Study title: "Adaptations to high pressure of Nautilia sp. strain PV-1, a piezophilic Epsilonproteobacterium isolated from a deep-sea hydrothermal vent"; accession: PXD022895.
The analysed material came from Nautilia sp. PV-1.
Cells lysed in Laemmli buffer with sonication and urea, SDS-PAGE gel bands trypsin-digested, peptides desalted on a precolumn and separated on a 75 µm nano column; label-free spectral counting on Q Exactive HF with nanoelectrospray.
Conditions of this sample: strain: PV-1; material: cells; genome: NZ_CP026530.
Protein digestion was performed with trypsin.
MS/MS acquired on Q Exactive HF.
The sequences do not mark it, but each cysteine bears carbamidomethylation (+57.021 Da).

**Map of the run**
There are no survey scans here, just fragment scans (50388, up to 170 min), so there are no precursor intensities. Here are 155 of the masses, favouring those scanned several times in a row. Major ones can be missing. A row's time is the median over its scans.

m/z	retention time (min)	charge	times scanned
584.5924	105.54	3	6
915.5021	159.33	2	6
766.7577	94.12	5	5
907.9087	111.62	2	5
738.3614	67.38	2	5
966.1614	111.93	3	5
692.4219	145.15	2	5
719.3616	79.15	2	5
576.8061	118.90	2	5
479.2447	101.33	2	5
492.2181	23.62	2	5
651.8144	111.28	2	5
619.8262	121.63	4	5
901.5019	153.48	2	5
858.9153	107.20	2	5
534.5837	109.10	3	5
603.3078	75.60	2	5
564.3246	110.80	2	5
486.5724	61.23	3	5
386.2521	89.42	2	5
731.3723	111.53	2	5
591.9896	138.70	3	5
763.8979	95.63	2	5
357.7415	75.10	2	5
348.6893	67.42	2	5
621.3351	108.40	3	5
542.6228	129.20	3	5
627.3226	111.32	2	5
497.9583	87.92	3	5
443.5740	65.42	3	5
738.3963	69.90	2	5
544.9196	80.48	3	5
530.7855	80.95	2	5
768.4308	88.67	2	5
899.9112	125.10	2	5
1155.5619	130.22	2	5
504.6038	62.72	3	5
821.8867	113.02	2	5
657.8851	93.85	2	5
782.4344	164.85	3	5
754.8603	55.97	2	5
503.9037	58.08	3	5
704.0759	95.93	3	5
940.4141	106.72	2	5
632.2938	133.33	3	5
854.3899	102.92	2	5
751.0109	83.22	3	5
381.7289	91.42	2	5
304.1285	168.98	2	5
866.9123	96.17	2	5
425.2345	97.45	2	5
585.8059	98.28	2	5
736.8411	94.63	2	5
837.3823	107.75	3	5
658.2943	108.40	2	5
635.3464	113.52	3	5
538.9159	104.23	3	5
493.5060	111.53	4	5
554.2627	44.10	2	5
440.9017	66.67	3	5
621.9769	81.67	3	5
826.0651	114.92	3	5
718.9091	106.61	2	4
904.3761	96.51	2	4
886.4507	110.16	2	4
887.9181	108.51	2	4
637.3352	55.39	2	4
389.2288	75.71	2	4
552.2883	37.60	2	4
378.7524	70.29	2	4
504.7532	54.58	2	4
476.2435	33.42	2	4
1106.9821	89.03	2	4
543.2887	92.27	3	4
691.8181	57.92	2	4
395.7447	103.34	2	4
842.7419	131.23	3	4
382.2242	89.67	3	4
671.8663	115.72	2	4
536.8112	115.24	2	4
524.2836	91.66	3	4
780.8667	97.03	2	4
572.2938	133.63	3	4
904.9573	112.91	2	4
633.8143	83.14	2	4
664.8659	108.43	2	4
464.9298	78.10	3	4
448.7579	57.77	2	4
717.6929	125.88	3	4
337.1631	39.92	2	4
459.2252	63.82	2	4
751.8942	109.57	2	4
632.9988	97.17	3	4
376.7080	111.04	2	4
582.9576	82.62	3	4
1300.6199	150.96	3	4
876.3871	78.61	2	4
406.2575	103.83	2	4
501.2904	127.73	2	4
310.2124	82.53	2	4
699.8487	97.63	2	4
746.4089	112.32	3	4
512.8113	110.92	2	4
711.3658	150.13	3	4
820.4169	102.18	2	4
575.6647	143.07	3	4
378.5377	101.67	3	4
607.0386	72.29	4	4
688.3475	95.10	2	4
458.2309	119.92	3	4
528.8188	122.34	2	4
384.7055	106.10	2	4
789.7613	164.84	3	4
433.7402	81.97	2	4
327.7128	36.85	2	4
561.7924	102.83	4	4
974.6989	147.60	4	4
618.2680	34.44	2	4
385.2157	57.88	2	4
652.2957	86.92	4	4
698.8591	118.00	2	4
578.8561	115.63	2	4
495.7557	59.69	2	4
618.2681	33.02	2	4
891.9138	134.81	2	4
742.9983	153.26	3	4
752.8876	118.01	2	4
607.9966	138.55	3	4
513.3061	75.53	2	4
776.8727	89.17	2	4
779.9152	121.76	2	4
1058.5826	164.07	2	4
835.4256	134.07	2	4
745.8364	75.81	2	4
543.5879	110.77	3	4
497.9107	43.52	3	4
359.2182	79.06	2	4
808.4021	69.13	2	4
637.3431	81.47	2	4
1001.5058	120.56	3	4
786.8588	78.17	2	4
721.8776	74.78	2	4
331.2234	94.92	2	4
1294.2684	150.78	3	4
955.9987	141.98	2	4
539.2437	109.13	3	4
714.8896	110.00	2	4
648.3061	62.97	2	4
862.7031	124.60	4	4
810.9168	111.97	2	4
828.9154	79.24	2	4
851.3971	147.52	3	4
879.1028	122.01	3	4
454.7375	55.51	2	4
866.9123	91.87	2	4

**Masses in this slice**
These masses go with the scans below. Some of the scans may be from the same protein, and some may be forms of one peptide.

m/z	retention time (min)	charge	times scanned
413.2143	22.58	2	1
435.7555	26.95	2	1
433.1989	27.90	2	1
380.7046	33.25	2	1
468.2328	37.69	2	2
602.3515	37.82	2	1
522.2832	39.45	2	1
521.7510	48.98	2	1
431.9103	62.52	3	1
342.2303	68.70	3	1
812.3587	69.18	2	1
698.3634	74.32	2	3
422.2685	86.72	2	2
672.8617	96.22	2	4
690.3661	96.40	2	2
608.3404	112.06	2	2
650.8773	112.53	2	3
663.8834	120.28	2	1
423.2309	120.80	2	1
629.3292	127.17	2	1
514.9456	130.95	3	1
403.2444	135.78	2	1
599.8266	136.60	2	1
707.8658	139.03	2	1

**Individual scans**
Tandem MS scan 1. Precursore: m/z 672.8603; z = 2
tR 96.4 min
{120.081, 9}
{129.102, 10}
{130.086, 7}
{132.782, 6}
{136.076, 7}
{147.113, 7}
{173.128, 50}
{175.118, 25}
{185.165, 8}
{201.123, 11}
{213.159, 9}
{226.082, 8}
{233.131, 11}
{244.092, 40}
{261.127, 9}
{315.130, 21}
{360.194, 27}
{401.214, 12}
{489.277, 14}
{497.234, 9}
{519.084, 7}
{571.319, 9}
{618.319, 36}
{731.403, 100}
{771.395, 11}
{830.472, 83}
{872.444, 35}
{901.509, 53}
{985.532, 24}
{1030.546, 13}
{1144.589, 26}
Candidates:
- SINEAVIEAAATR [0.99]
Identified fragments: 731.403 y7; 830.472 y8; 901.509 y9; 173.128 a2; 244.092 internal NE; 618.319 y6; 1144.589 y11; 175.118 y1; 315.130 internal NEA; 489.277 y5; 1030.546 y10; 401.214 y4-NH3; 201.123 b2; 497.234 b5-H2O; 226.082 internal NE-H2O
Likely also present: VIM[Oxidation]ITAEGIPER, 2+, precursor 672.86. Ions: 213.159 b2; 360.194 b3; 571.319 y5; 771.395 y7; 872.444 y8; 985.532 y9

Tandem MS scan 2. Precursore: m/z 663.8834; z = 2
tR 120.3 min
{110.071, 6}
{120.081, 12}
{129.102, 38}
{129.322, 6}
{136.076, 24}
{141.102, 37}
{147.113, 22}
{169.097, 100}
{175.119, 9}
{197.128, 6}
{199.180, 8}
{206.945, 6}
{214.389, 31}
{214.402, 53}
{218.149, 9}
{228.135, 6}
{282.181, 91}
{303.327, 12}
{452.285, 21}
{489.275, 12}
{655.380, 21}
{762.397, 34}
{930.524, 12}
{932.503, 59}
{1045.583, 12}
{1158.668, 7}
Candidates:
- [Delta:H(2)C(2)]-AALLGISTDQIAK [0.85]
Identified fragments: 169.097 b2; 282.181 b3; 932.503 y9; 129.102 y1-H2O; 141.102 a2; 762.397 y7; 147.113 y1; 452.285 b5; 1045.583 y10; 218.149 y2; 1158.668 y11

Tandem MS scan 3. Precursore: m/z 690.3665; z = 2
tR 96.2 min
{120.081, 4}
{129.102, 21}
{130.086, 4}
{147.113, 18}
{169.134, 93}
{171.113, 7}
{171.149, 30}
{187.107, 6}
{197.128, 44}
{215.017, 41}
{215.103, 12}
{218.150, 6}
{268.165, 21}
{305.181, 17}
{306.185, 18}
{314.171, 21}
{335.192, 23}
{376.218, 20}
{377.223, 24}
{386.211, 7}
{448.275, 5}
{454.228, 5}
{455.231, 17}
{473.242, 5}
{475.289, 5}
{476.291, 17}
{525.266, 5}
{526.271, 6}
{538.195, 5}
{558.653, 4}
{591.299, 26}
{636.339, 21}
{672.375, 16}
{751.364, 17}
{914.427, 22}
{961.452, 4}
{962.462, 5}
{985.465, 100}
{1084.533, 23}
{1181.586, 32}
Candidates:
- VVPVAYDGMITSK [0.99]
Identified fragments: 985.465 y9; 169.134 internal VP-CO; 197.128 internal VP; 1181.586 y11; 171.149 a2; 591.299 y11²⁺; 1084.533 y10; 335.192 y3; 914.427 y8; 636.339 y6; 129.102 y1-H2O; 268.165 internal PVA; 147.113 y1; 751.364 y7; 171.113 internal VA; 448.275 y4; 130.086 y1-NH3

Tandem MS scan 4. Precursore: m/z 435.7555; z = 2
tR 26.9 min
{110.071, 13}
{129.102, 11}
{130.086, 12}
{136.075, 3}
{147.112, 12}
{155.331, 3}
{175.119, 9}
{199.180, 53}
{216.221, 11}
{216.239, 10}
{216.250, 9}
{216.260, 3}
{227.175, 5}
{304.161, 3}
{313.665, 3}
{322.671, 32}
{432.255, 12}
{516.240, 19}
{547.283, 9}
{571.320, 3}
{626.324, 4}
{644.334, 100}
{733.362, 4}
Candidates:
- IIPDREK [0.75]
Identified fragments: 644.334 y5; 199.180 a2; 322.671 y5²⁺; 130.086 y1-NH3; 432.255 y3; 147.112 y1; 129.102 y1-H2O; 547.283 y4; 227.175 b2; 626.324 y5-H2O; 313.665 y5-H2O²⁺

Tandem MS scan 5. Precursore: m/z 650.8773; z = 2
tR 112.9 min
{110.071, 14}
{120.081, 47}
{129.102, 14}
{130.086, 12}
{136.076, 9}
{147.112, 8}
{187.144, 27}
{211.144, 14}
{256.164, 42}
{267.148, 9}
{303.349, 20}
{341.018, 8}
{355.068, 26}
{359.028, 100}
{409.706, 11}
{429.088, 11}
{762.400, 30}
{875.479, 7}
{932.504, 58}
Against scan 2, the neutral mass is about 26.01 Da lighter. The peaks in common include that scan's y1, y7 and y9. Shifted by that mass: scan 2's b3 to 256.164.
Candidates:
- AALLGISTDQIAK [0.90]
Identified fragments: 932.504 y9; 256.164 b3; 762.400 y7; 129.102 y1-H2O; 130.086 y1-NH3; 147.112 y1; 875.479 y8

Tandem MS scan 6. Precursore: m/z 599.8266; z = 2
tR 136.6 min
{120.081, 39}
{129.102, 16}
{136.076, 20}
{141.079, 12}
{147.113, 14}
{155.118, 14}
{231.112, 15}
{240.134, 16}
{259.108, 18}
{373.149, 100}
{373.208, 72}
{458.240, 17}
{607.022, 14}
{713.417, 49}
Candidates:
- [Gln->pyro-Glu]-QFNIIINPEK [0.99]
Identified fragments: 373.149 b3; 373.208 y3; 713.417 y6; 120.081 imm(F); 259.108 b2; 129.102 y1-H2O; 231.112 a2; 147.113 y1

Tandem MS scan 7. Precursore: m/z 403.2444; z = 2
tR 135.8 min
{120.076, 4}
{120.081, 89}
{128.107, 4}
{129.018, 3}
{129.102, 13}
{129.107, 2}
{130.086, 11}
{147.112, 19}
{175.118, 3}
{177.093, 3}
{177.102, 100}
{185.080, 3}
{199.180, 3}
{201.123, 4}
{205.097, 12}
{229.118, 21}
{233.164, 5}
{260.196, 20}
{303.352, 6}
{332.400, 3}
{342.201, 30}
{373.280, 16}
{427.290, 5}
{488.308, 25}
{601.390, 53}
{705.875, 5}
Candidates:
- GFLDLLK [0.90]
Identified fragments: 177.102 a2; 120.081 imm(F); 601.390 y5; 342.201 internal LDL; 488.308 y4; 229.118 internal LD; 260.196 y2; 147.112 y1; 373.280 y3; 129.102 y1-H2O; 205.097 b2; 130.086 y1-NH3; 201.123 internal LD-CO

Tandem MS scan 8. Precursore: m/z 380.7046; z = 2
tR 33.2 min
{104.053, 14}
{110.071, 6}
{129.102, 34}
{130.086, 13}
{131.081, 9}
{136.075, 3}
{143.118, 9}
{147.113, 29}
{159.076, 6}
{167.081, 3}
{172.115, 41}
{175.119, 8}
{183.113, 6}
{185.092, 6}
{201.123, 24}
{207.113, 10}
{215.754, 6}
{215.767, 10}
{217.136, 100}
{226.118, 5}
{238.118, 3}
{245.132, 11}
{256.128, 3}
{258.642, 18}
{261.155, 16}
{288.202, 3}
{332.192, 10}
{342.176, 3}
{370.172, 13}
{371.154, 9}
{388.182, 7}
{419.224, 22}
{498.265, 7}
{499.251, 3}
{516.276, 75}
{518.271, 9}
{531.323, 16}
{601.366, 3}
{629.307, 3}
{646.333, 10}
Candidates:
- MLPSANK [0.90]
Identified fragments: 217.136 a2; 516.276 y5; 129.102 y1-H2O; 147.113 y1; 419.224 y4; 258.642 y5²⁺; 261.155 y2; 104.053 imm(M); 370.172 internal PSAN; 130.086 y1-NH3; 245.132 b2; 332.192 y3; 131.081 internal SA-CO; 498.265 y5-H2O; 185.092 internal PS; 159.076 internal SA; 499.251 y5-NH3; 238.118 internal PSA-H2O; 256.128 internal PSA; 167.081 internal PS-H2O

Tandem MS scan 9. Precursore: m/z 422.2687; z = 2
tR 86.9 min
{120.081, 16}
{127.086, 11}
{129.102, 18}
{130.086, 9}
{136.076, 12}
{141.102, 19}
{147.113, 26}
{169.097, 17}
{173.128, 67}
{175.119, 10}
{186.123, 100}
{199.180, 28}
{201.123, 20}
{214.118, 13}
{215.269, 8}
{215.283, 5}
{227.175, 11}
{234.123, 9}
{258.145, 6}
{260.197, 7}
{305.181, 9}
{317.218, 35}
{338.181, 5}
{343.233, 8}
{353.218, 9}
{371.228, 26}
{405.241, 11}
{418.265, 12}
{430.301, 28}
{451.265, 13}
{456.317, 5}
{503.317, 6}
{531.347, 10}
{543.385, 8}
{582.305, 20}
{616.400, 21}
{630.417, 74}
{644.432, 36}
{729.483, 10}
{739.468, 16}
Candidates:
- NVSIIGIK [0.99]
Identified fragments: 186.123 a2; 630.417 y6; 173.128 internal SI-CO; 317.218 y3; 430.301 y4; 199.180 internal II-CO; 371.228 internal SIIG; 147.113 y1; 201.123 internal SI; 129.102 y1-H2O; 214.118 b2; 227.175 internal II; 729.483 y7; 130.086 y1-NH3; 543.385 y5; 260.197 y2

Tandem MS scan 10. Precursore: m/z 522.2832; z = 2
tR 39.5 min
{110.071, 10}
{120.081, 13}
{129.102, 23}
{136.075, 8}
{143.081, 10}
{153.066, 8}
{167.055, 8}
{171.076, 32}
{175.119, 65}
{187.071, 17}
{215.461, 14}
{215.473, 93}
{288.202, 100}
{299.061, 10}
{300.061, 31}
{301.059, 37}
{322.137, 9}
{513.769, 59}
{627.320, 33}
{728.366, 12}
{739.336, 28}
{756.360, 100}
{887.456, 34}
Candidates:
- RGENIGEIR [0.85]
Identified fragments: 756.360 b7; 288.202 y2; 175.119 y1; 513.769 parent-NH3²⁺; 887.456 y8; 627.320 b6; 739.336 b7-NH3; 187.071 internal GE; 728.366 a7

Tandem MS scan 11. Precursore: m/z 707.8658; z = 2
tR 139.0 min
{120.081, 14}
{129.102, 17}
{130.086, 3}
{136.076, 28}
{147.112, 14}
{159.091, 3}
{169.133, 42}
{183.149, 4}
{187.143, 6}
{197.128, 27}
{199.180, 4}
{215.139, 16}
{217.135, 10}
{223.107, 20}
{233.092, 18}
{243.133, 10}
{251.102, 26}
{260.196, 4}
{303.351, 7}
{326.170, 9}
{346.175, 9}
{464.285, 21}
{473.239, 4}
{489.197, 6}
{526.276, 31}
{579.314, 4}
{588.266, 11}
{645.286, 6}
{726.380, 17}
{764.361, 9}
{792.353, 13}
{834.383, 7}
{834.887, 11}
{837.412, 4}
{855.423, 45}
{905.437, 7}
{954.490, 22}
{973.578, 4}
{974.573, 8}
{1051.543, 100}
Candidates:
- YSIPVEFDGFIK [0.99]
Identified fragments: 1051.543 y9; 855.423 y7; 169.133 internal PV-CO; 526.276 y9²⁺; 136.076 imm(Y); 197.128 internal PV; 251.102 b2; 954.490 y8; 464.285 y4; 223.107 a2; 233.092 b2-H2O; 129.102 y1-H2O; 726.380 y6; 147.112 y1; 120.081 imm(F); 588.266 internal PVEFD; 346.175 b3-H2O; 326.170 internal PVE; 645.286 internal PVEFDG; 579.314 y5; 260.196 y2; 473.239 internal PVEF; 837.412 y7-H2O; 130.086 y1-NH3

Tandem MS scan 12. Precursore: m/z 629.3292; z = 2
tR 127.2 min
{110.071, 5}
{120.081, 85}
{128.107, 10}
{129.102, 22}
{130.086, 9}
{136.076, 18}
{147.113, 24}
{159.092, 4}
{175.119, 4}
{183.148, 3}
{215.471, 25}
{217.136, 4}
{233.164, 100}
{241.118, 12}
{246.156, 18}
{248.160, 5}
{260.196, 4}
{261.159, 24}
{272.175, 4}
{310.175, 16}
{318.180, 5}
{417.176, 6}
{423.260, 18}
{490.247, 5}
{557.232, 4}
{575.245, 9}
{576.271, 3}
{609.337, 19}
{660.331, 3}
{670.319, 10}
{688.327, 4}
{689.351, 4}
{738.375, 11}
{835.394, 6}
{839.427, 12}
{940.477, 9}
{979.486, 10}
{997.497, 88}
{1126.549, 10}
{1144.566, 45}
Candidates:
- IFGTTEWLYK [0.99]
Identified fragments: 233.164 a2; 997.497 y8; 120.081 imm(F); 1144.566 y9; 147.113 y1; 261.159 b2; 129.102 y1-H2O; 609.337 y4; 423.260 y3; 136.076 imm(Y); 310.175 y2; 839.427 y6; 738.375 y5; 1126.549 y9-H2O; 979.486 y8-H2O; 940.477 y7; 130.086 y1-NH3; 835.394 b7; 417.176 internal TEW; 318.180 b3; 490.247 y8-H2O²⁺; 159.092 imm(W)

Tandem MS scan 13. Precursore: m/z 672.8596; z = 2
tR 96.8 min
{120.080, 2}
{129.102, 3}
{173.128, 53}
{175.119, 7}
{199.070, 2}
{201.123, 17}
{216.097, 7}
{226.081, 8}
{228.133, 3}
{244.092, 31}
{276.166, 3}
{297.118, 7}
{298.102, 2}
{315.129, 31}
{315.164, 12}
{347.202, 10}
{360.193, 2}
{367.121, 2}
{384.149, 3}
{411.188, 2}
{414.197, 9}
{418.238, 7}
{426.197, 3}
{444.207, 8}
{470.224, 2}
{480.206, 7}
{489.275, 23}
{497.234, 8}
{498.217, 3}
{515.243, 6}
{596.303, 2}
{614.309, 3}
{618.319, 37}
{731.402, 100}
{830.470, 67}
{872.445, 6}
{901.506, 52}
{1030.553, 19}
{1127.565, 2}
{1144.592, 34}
The same precursor as scan 1 and at about the same time. Shared peaks include that scan's y1, y5, y6, y7, y8, y9, y10 and y11.
Candidates:
- SINEAVIEAAATR [0.99]
Identified fragments: 731.402 y7; 830.470 y8; 173.128 a2; 901.506 y9; 618.319 y6; 1144.592 y11; 315.129 internal NEA; 244.092 internal NE; 489.275 y5; 1030.553 y10; 201.123 b2; 315.164 b3; 347.202 y3; 414.197 internal NEAV; 444.207 b4; 226.081 internal NE-H2O; 497.234 b5-H2O; 418.238 y4; 216.097 internal NE-CO; 175.119 y1; 297.118 internal NEA-H2O; 515.243 b5; 426.197 b4-H2O; 614.309 b6; 276.166 y2; 228.133 internal IN; 498.217 b5-NH3; 596.303 b6-H2O; 1127.565 y11-NH3

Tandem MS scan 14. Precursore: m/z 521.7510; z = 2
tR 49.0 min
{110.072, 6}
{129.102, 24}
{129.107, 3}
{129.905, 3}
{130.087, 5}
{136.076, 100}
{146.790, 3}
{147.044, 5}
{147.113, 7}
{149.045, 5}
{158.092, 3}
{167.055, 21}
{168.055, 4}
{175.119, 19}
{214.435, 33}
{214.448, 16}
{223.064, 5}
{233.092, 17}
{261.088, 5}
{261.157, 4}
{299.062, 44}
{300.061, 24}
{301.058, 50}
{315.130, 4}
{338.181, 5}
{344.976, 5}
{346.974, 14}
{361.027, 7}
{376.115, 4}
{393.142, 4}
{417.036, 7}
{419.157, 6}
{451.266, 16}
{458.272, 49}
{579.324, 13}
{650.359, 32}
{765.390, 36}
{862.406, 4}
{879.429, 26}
Candidates:
- YNDAQLYR [0.99]
Identified fragments: 136.076 imm(Y); 765.390 y6; 650.359 y5; 879.429 y7; 175.119 y1; 451.266 y3; 579.324 y4; 338.181 y2; 261.088 b2-NH3; 376.115 b3-NH3; 315.130 internal DAQ; 862.406 y7-NH3; 393.142 b3; 158.092 y1-NH3

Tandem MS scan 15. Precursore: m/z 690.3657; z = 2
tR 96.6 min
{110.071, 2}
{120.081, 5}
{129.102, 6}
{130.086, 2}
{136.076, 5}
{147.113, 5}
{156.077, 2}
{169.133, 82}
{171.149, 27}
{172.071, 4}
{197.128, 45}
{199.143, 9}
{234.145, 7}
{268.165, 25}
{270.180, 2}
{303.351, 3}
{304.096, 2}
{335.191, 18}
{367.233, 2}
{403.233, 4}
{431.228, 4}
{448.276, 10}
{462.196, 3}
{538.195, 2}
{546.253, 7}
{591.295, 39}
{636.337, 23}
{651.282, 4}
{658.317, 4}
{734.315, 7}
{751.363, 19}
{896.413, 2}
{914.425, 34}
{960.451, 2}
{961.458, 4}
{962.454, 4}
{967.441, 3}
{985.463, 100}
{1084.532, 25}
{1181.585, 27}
The same precursor as scan 3 and at about the same time. Recurring here: scan 3's y4, y6, y7, y8, y9, y10, y11 and y11²⁺.
Candidates:
- VVPVAYDGMITSK [0.99]
Identified fragments: 985.463 y9; 169.133 internal VP-CO; 197.128 internal VP; 591.295 y11²⁺; 914.425 y8; 171.149 a2; 1181.585 y11; 1084.532 y10; 268.165 internal PVA; 636.337 y6; 751.363 y7; 335.191 y3; 448.276 y4; 199.143 b2; 234.145 y2; 546.253 internal PVAYD; 129.102 y1-H2O; 147.113 y1; 136.076 imm(Y); 431.228 internal PVAY; 130.086 y1-NH3; 304.096 internal DGM; 896.413 y8-H2O; 367.233 internal VPVA

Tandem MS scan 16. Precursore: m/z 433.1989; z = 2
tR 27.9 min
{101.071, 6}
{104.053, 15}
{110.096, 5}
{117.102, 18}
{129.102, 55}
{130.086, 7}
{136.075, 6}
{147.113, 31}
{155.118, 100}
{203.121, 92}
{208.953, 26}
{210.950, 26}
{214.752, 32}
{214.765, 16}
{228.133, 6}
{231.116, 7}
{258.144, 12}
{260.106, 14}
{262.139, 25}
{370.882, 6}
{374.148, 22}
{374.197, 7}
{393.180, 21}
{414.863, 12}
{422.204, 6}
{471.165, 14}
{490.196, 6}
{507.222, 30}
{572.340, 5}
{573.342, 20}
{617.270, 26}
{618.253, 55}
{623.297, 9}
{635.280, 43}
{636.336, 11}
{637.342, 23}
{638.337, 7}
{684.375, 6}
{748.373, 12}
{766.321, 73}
Candidates:
- VMQNMDK [0.99]
Identified fragments: 203.121 a2; 766.321 y6; 618.253 y5-NH3; 129.102 y1-H2O; 635.280 y5; 147.113 y1; 507.222 y4; 617.270 y5-H2O; 262.139 y2; 374.148 internal MQN; 393.180 y3; 104.053 imm(M); 260.106 internal MQ; 231.116 b2; 130.086 y1-NH3; 490.196 y4-NH3; 101.071 imm(Q)

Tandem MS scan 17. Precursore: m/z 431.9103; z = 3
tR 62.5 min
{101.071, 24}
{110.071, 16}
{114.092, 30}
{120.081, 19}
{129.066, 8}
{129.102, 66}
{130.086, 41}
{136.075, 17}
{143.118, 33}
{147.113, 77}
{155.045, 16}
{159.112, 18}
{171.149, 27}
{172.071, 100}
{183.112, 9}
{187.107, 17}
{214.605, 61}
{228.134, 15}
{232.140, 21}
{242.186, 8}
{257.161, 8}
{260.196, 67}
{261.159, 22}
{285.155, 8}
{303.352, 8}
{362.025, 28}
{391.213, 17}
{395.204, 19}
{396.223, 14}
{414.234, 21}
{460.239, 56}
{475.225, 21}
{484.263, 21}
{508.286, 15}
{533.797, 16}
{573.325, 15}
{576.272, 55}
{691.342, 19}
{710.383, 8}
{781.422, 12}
Candidates:
- GAVVSVAHIPSEK [0.99]
Identified fragments: 147.113 y1; 129.102 y1-H2O; 460.239 y4; 130.086 y1-NH3; 101.071 a2; 414.234 b5; 484.263 y9²⁺; 395.204 internal SVAH; 391.213 y7²⁺; 533.797 y10²⁺; 110.071 imm(H); 573.325 y5; 228.134 b3; 396.223 b5-H2O; 781.422 y7; 710.383 y6; 129.066 b2

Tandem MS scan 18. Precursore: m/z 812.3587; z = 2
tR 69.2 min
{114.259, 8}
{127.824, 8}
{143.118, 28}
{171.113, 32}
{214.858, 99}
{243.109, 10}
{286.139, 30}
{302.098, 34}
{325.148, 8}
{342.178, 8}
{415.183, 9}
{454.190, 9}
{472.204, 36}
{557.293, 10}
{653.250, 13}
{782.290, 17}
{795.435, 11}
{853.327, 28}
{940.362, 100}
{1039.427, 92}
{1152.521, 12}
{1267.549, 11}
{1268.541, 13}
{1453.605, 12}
Candidates:
- AVDADIVSAECSACR [0.99]
Identified fragments: 940.362 y8; 1039.427 y9; 472.204 b5; 302.098 internal DAD; 171.113 b2; 286.139 b3; 853.327 y7; 143.118 a2; 782.290 y6; 653.250 y5; 1453.605 y13; 1152.521 y10; 1267.549 y11; 415.183 internal DADI; 454.190 b5-H2O

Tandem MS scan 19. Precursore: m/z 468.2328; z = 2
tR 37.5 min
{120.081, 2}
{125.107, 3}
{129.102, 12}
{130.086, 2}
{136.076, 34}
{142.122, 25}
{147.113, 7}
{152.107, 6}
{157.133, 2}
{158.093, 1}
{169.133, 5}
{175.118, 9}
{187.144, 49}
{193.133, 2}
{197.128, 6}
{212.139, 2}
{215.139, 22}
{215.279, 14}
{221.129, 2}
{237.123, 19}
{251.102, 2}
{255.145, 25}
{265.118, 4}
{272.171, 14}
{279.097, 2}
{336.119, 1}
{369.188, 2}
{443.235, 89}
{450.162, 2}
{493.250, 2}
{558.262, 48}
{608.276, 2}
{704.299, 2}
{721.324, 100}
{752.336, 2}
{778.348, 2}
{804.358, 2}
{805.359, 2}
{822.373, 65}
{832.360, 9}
Candidates:
- ITYDGNPR [0.99]
Identified fragments: 721.324 y6; 443.235 y4; 822.373 y7; 187.144 a2; 558.262 y5; 136.076 imm(Y); 255.145 y2-NH3; 215.139 b2; 237.123 internal TY-CO; 272.171 y2; 175.118 y1; 197.128 b2-H2O; 265.118 internal TY; 251.102 internal YD-CO; 279.097 internal YD; 704.299 y6-NH3; 450.162 internal YDGN; 369.188 y3-NH3; 805.359 y7-H2O iso1; 804.358 y7-H2O; 158.093 y1-NH3; 336.119 internal YDG

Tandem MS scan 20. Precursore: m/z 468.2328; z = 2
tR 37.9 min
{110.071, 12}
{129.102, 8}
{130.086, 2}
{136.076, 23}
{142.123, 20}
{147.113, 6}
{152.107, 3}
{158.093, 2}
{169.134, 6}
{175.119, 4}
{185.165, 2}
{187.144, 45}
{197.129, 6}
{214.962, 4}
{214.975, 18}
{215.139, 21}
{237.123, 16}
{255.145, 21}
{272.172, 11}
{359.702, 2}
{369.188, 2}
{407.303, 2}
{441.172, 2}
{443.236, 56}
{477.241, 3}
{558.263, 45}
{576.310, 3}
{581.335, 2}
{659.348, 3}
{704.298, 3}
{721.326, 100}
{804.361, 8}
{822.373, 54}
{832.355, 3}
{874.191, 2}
The same precursor as scan 19 and at about the same time. Shared peaks include scan 19's b2, y1, y2, y4, y5, y6 and y7.
Candidates:
- ITYDGNPR [0.99]
Identified fragments: 721.326 y6; 443.236 y4; 822.373 y7; 558.263 y5; 187.144 a2; 136.076 imm(Y); 255.145 y2-NH3; 215.139 b2; 272.172 y2; 804.361 y7-H2O; 197.129 b2-H2O; 175.119 y1; 704.298 y6-NH3; 369.188 y3-NH3; 158.093 y1-NH3

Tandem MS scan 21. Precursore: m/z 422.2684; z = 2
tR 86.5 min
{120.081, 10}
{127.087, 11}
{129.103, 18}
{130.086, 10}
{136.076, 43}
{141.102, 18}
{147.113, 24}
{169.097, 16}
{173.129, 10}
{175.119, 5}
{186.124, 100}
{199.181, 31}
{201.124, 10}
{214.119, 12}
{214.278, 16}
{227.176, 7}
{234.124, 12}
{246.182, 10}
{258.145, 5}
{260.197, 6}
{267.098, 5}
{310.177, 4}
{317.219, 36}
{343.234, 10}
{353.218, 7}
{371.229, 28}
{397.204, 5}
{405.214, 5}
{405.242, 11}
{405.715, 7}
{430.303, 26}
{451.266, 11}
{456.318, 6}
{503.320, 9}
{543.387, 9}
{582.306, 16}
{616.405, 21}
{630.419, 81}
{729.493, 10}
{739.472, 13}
Same precursor as scan 9 and at about the same time. Recurring here: that scan's b2, y1, y2, y3, y4, y5, y6 and y7.
Candidates:
- NVSIIGIK [0.99]
Identified fragments: 186.124 a2; 630.419 y6; 317.219 y3; 199.181 internal II-CO; 371.229 internal SIIG; 430.303 y4; 147.113 y1; 129.103 y1-H2O; 214.119 b2; 729.493 y7; 201.124 internal SI; 130.086 y1-NH3; 173.129 internal SI-CO; 543.387 y5; 227.176 internal II; 260.197 y2; 397.204 b4-NH3

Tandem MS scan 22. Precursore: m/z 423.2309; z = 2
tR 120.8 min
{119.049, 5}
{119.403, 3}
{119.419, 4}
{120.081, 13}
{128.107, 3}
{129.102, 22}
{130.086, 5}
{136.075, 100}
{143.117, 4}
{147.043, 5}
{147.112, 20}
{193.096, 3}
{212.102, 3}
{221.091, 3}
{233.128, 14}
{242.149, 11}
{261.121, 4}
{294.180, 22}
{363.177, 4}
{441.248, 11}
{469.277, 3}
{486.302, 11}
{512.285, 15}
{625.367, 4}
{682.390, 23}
Candidates:
- YGIAFFK [0.99]
Identified fragments: 136.075 imm(Y); 682.390 y6; 294.180 y2; 129.102 y1-H2O; 147.112 y1; 512.285 y4; 120.081 imm(F); 441.248 y3; 242.149 internal GIA; 130.086 y1-NH3; 625.367 y5; 221.091 b2; 193.096 a2

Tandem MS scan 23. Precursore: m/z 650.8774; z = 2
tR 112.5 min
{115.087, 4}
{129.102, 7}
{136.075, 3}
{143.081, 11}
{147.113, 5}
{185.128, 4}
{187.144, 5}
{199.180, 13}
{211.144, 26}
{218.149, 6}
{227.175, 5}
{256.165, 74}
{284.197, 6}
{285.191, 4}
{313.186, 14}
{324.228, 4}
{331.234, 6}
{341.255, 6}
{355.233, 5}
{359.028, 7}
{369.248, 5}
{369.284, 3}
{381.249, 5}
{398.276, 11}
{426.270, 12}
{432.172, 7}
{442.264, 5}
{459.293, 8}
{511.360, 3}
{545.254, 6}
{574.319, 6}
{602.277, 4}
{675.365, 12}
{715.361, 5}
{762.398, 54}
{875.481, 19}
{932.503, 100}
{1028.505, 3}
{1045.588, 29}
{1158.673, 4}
The same precursor as scan 5 and at about the same time. The peaks in common include scan 5's b3, y1, y7, y8 and y9.
Candidates:
- AALLGISTDQIAK [0.99]
Identified fragments: 932.503 y9; 256.165 b3; 762.398 y7; 1045.588 y10; 875.481 y8; 313.186 internal QIA; 199.180 internal LL-CO; 426.270 b5; 675.365 y6; 143.081 b2; 398.276 a5; 459.293 y4; 129.102 y1-H2O; 432.172 internal STDQ; 341.255 a4; 284.197 internal LLG; 218.149 y2; 574.319 y5; 331.234 y3; 227.175 internal LL; 355.233 internal ALLG; 369.248 b4; 442.264 y4-NH3; 147.113 y1; 115.087 a2; 185.128 internal AL; 1158.673 y11

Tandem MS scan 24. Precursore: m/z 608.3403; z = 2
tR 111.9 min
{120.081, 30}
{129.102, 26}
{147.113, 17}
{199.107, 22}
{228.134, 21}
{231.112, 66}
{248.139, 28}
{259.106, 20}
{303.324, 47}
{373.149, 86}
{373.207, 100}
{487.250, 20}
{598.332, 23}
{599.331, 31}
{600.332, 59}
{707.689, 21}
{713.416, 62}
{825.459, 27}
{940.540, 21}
Against scan 6, this peptide measures about 17.03 Da heavier. Shared peaks include scan 6's y1, y3 and y6.
Candidates:
- QFNIIINPEK [0.99]
Identified fragments: 373.207 y3; 373.149 b3-NH3; 713.416 y6; 600.332 y5; 599.331 parent-H2O²⁺; 120.081 imm(F); 248.139 a2; 825.459 b7-H2O; 129.102 y1-H2O; 598.332 b5-H2O; 228.134 internal NI; 487.250 y4; 259.106 b2-NH3; 147.113 y1

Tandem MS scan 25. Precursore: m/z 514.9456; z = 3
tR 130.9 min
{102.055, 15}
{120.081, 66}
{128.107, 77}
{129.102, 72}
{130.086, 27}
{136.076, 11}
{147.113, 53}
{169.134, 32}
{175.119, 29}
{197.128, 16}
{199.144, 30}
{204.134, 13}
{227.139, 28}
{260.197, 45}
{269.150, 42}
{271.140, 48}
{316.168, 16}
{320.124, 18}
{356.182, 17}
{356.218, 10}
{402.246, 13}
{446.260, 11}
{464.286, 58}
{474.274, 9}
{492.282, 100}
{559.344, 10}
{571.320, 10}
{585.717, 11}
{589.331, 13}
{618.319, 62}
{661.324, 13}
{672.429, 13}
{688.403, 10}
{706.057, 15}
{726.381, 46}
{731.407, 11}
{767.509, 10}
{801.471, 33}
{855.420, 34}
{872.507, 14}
Compared with scan 11, this peptide measures about 128.10 Da heavier. The peaks in common include scan 11's y1, y2, y4, y6 and y7.
Candidates:
- KYSIPVEFDGFIK [0.99]
Identified fragments: 492.282 b4; 129.102 y1-H2O; 120.081 imm(F); 464.286 y4; 147.113 y1; 726.381 y6; 260.197 y2; 855.420 y7; 169.134 internal PV-CO; 130.086 y1-NH3; 320.124 internal FDG; 197.128 internal PV; 102.055 imm(E); 204.134 y3²⁺; 589.331 b5; 136.076 imm(Y); 688.403 b6; 571.320 b5-H2O; 474.274 b4-H2O

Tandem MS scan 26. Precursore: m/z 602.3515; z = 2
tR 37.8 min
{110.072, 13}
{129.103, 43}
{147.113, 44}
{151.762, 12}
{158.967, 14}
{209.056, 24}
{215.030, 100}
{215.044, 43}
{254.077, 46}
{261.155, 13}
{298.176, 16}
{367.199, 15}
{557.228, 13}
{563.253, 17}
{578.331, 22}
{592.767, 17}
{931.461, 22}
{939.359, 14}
Candidates: unidentified

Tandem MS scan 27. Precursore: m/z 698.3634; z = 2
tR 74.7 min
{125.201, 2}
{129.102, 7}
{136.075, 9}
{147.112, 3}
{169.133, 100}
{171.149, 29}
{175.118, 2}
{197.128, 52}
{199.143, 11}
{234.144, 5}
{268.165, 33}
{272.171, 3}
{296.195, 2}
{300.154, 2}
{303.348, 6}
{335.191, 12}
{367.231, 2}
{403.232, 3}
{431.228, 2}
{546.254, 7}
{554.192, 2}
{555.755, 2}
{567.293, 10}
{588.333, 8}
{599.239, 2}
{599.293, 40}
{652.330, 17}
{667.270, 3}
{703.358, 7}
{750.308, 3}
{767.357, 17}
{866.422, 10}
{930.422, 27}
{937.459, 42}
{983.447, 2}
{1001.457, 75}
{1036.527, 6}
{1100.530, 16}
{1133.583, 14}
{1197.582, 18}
Against scan 3, this peptide measures about 15.99 Da heavier. Recurring here: scan 3's y1 and y3. Moved by the same mass: scan 3's y6 to 652.330, y7 to 767.357, y8 to 930.422, y9 to 1001.457, y10 to 1100.530.
Candidates:
- VVPVAYDGM[Oxidation]ITSK [0.99]
Identified fragments: 169.133 internal VP-CO; 1001.457 y9; 197.128 internal VP; 937.459 y9-CH4SO; 599.293 y11²⁺; 268.165 internal PVA; 171.149 a2; 930.422 y8; 1197.582 y11; 652.330 y6; 767.357 y7; 1100.530 y10; 1133.583 y11-CH4SO; 335.191 y3; 199.143 b2; 866.422 y8-CH4SO; 567.293 y11-CH4SO²⁺; 136.075 imm(Y); 588.333 y6-CH4SO; 703.358 y7-CH4SO; 129.102 y1-H2O; 546.254 internal PVAYD; 1036.527 y10-CH4SO; 234.144 y2; 147.112 y1; 983.447 y9-H2O; 431.228 internal PVAY; 296.195 b3; 367.231 internal VPVA

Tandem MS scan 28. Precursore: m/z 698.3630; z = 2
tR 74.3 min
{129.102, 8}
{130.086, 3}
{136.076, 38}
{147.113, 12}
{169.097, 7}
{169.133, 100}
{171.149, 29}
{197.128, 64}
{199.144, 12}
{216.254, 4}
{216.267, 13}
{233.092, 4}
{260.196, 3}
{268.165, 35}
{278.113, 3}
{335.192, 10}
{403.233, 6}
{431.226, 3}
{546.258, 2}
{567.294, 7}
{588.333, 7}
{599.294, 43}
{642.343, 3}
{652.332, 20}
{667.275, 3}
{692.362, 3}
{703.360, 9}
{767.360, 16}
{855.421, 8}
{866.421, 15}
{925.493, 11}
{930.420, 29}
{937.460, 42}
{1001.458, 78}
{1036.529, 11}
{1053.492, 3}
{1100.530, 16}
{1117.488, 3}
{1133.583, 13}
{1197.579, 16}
Same precursor as scan 27 and at about the same time. Shared peaks include scan 27's y3, y6, y7, y8, y9, y10, y11 and y11²⁺.
Candidates:
- VVPVAYDGM[Oxidation]ITSK [0.99]
Identified fragments: 169.133 internal VP-CO; 1001.458 y9; 197.128 internal VP; 599.294 y11²⁺; 937.460 y9-CH4SO; 136.076 imm(Y); 268.165 internal PVA; 171.149 a2; 930.420 y8; 652.332 y6; 1197.579 y11; 767.360 y7; 1100.530 y10; 866.421 y8-CH4SO; 1133.583 y11-CH4SO; 147.113 y1; 199.144 b2; 1036.529 y10-CH4SO; 335.192 y3; 703.360 y7-CH4SO; 129.102 y1-H2O; 567.294 y11-CH4SO²⁺; 588.333 y6-CH4SO; 130.086 y1-NH3; 431.226 internal PVAY; 546.258 internal PVAYD

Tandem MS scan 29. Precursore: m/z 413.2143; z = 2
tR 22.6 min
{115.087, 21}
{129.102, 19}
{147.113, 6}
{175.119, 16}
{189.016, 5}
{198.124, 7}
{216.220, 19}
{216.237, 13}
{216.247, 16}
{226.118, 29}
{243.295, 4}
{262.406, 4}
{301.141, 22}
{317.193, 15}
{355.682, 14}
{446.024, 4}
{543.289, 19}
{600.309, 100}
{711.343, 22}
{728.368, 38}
Candidates: no peptide assigned

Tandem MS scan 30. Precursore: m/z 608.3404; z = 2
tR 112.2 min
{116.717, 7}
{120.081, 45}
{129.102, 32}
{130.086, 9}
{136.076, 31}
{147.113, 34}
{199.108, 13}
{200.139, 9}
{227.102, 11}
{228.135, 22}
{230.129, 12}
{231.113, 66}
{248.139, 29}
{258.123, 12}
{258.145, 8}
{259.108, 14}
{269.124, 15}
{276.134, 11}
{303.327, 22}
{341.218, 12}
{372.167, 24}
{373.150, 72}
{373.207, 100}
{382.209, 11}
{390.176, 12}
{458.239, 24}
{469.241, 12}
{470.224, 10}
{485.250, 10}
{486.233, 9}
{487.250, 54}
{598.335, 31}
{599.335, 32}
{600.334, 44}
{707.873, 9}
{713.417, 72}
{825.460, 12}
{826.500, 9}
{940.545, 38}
The same precursor as scan 24 and at about the same time. Recurring here: that scan's y1, y3, y4, y5 and y6.
Candidates:
- QFNIIINPEK [0.99]
Identified fragments: 373.207 y3; 713.417 y6; 373.150 b3-NH3; 487.250 y4; 120.081 imm(F); 600.334 y5; 940.545 y8; 147.113 y1; 599.335 parent-H2O²⁺; 129.102 y1-H2O; 598.335 b5-H2O; 248.139 a2; 372.167 b3-H2O; 228.135 internal NI; 259.108 b2-NH3; 199.108 internal PE-CO; 825.460 b7-H2O; 390.176 b3; 341.218 internal NII; 469.241 y4-H2O; 258.123 b2-H2O; 227.102 internal PE; 276.134 b2; 485.250 b4-H2O; 470.224 y4-NH3; 200.139 internal NI-CO; 130.086 y1-NH3; 486.233 b4-NH3; 826.500 y7; 258.145 y2-H2O

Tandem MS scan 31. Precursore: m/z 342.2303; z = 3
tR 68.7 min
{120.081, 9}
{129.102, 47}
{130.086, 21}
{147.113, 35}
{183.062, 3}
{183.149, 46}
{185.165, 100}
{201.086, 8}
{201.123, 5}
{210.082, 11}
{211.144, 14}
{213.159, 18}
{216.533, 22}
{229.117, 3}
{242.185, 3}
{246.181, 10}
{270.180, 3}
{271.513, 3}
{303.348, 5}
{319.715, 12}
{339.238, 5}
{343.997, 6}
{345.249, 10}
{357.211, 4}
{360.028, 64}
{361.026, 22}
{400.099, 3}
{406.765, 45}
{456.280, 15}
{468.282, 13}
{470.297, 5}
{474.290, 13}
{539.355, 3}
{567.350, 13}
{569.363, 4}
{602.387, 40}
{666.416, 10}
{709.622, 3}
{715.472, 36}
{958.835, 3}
Candidates:
- LVPLKEVVK [0.99]
Identified fragments: 185.165 a2; 129.102 y1-H2O; 183.149 internal PL-CO; 406.765 y7²⁺; 602.387 y5; 715.472 y6; 147.113 y1; 130.086 y1-NH3; 213.159 b2; 456.280 y4-H2O; 211.144 internal PL; 468.282 internal PLKE; 474.290 y4; 567.350 internal PLKEV; 345.249 y3; 246.181 y2; 666.416 internal PLKEVV; 201.123 internal EV-CO; 470.297 internal LKEV; 339.238 internal PLK; 357.211 internal KEV; 229.117 internal EV; 271.513 y7³⁺; 242.185 internal LK

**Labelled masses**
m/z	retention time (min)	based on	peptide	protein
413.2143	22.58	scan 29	no label	-
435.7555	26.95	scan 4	IIPDREK (uncertain)	Acriflavin resistance protein (B9L642), if the peptide is right
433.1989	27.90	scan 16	VMQNMDK	Acriflavin resistance protein (B9L642)
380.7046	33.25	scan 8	MLPSANK	Acriflavin resistance protein (B9L642)
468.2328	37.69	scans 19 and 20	ITYDGNPR	Acriflavin resistance protein (B9L642)
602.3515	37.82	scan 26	no label	-
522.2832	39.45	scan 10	RGENIGEIR	Acriflavin resistance protein (B9L642)
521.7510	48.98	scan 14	YNDAQLYR	Acriflavin resistance protein (B9L642)
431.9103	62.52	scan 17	GAVVSVAHIPSEK	Acriflavin resistance protein (B9L642)
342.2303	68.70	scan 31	LVPLKEVVK	Acriflavin resistance protein (B9L642)
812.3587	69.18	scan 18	AVDADIVSAECSACR	Glycolate oxidase iron-sulfur subunit (B9L5P1)
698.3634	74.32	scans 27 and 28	VVPVAYDGM[Oxidation]ITSK	Acriflavin resistance protein (B9L642)
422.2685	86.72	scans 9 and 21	NVSIIGIK	Acriflavin resistance protein (B9L642)
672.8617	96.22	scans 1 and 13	SINEAVIEAAATR	Acriflavin resistance protein (B9L642)
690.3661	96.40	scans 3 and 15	VVPVAYDGMITSK	Acriflavin resistance protein (B9L642)
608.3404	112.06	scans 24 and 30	QFNIIINPEK	Acriflavin resistance protein (B9L642)
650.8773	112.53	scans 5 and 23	AALLGISTDQIAK	Acriflavin resistance protein (B9L642)
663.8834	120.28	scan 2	[Delta:H(2)C(2)]-AALLGISTDQIAK	Acriflavin resistance protein (B9L642)
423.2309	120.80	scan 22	YGIAFFK	Glycolate oxidase iron-sulfur subunit (B9L5P1)
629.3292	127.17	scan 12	IFGTTEWLYK	Glycolate oxidase iron-sulfur subunit (B9L5P1)
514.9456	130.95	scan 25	KYSIPVEFDGFIK	Acriflavin resistance protein (B9L642)
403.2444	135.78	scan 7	GFLDLLK	Glycolate oxidase iron-sulfur subunit (B9L5P1)
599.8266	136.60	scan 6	[Gln->pyro-Glu]-QFNIIINPEK	Acriflavin resistance protein (B9L642)
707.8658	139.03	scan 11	YSIPVEFDGFIK	Acriflavin resistance protein (B9L642)

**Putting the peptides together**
- Scans 1, 2, 3, 5, 6, 8, 9, 10, 11, 13, 14, 15, 16, 17, 19, 20, 21, 23, 24, 25, 27, 28, 30 and 31: 14 peptides of Acriflavin resistance protein (NAMH_1438, B9L642, Nautilia profundicola). These scans cover residues 176-182, 212-219, 233-240, 246-255, 286-298, 630-636, 697-705, 808-820, 828-840, 873-894, 932-939 and 1066-1078 of its 1149 residues. Scan 4 may belong here too.
- Scans 7, 12, 18 and 22: 4 peptides of Glycolate oxidase iron-sulfur subunit (NAMH_1286, B9L5P1, Nautilia profundicola). These scans cover residues 36-42, 93-99, 287-296 and 380-394 of its 424 residues.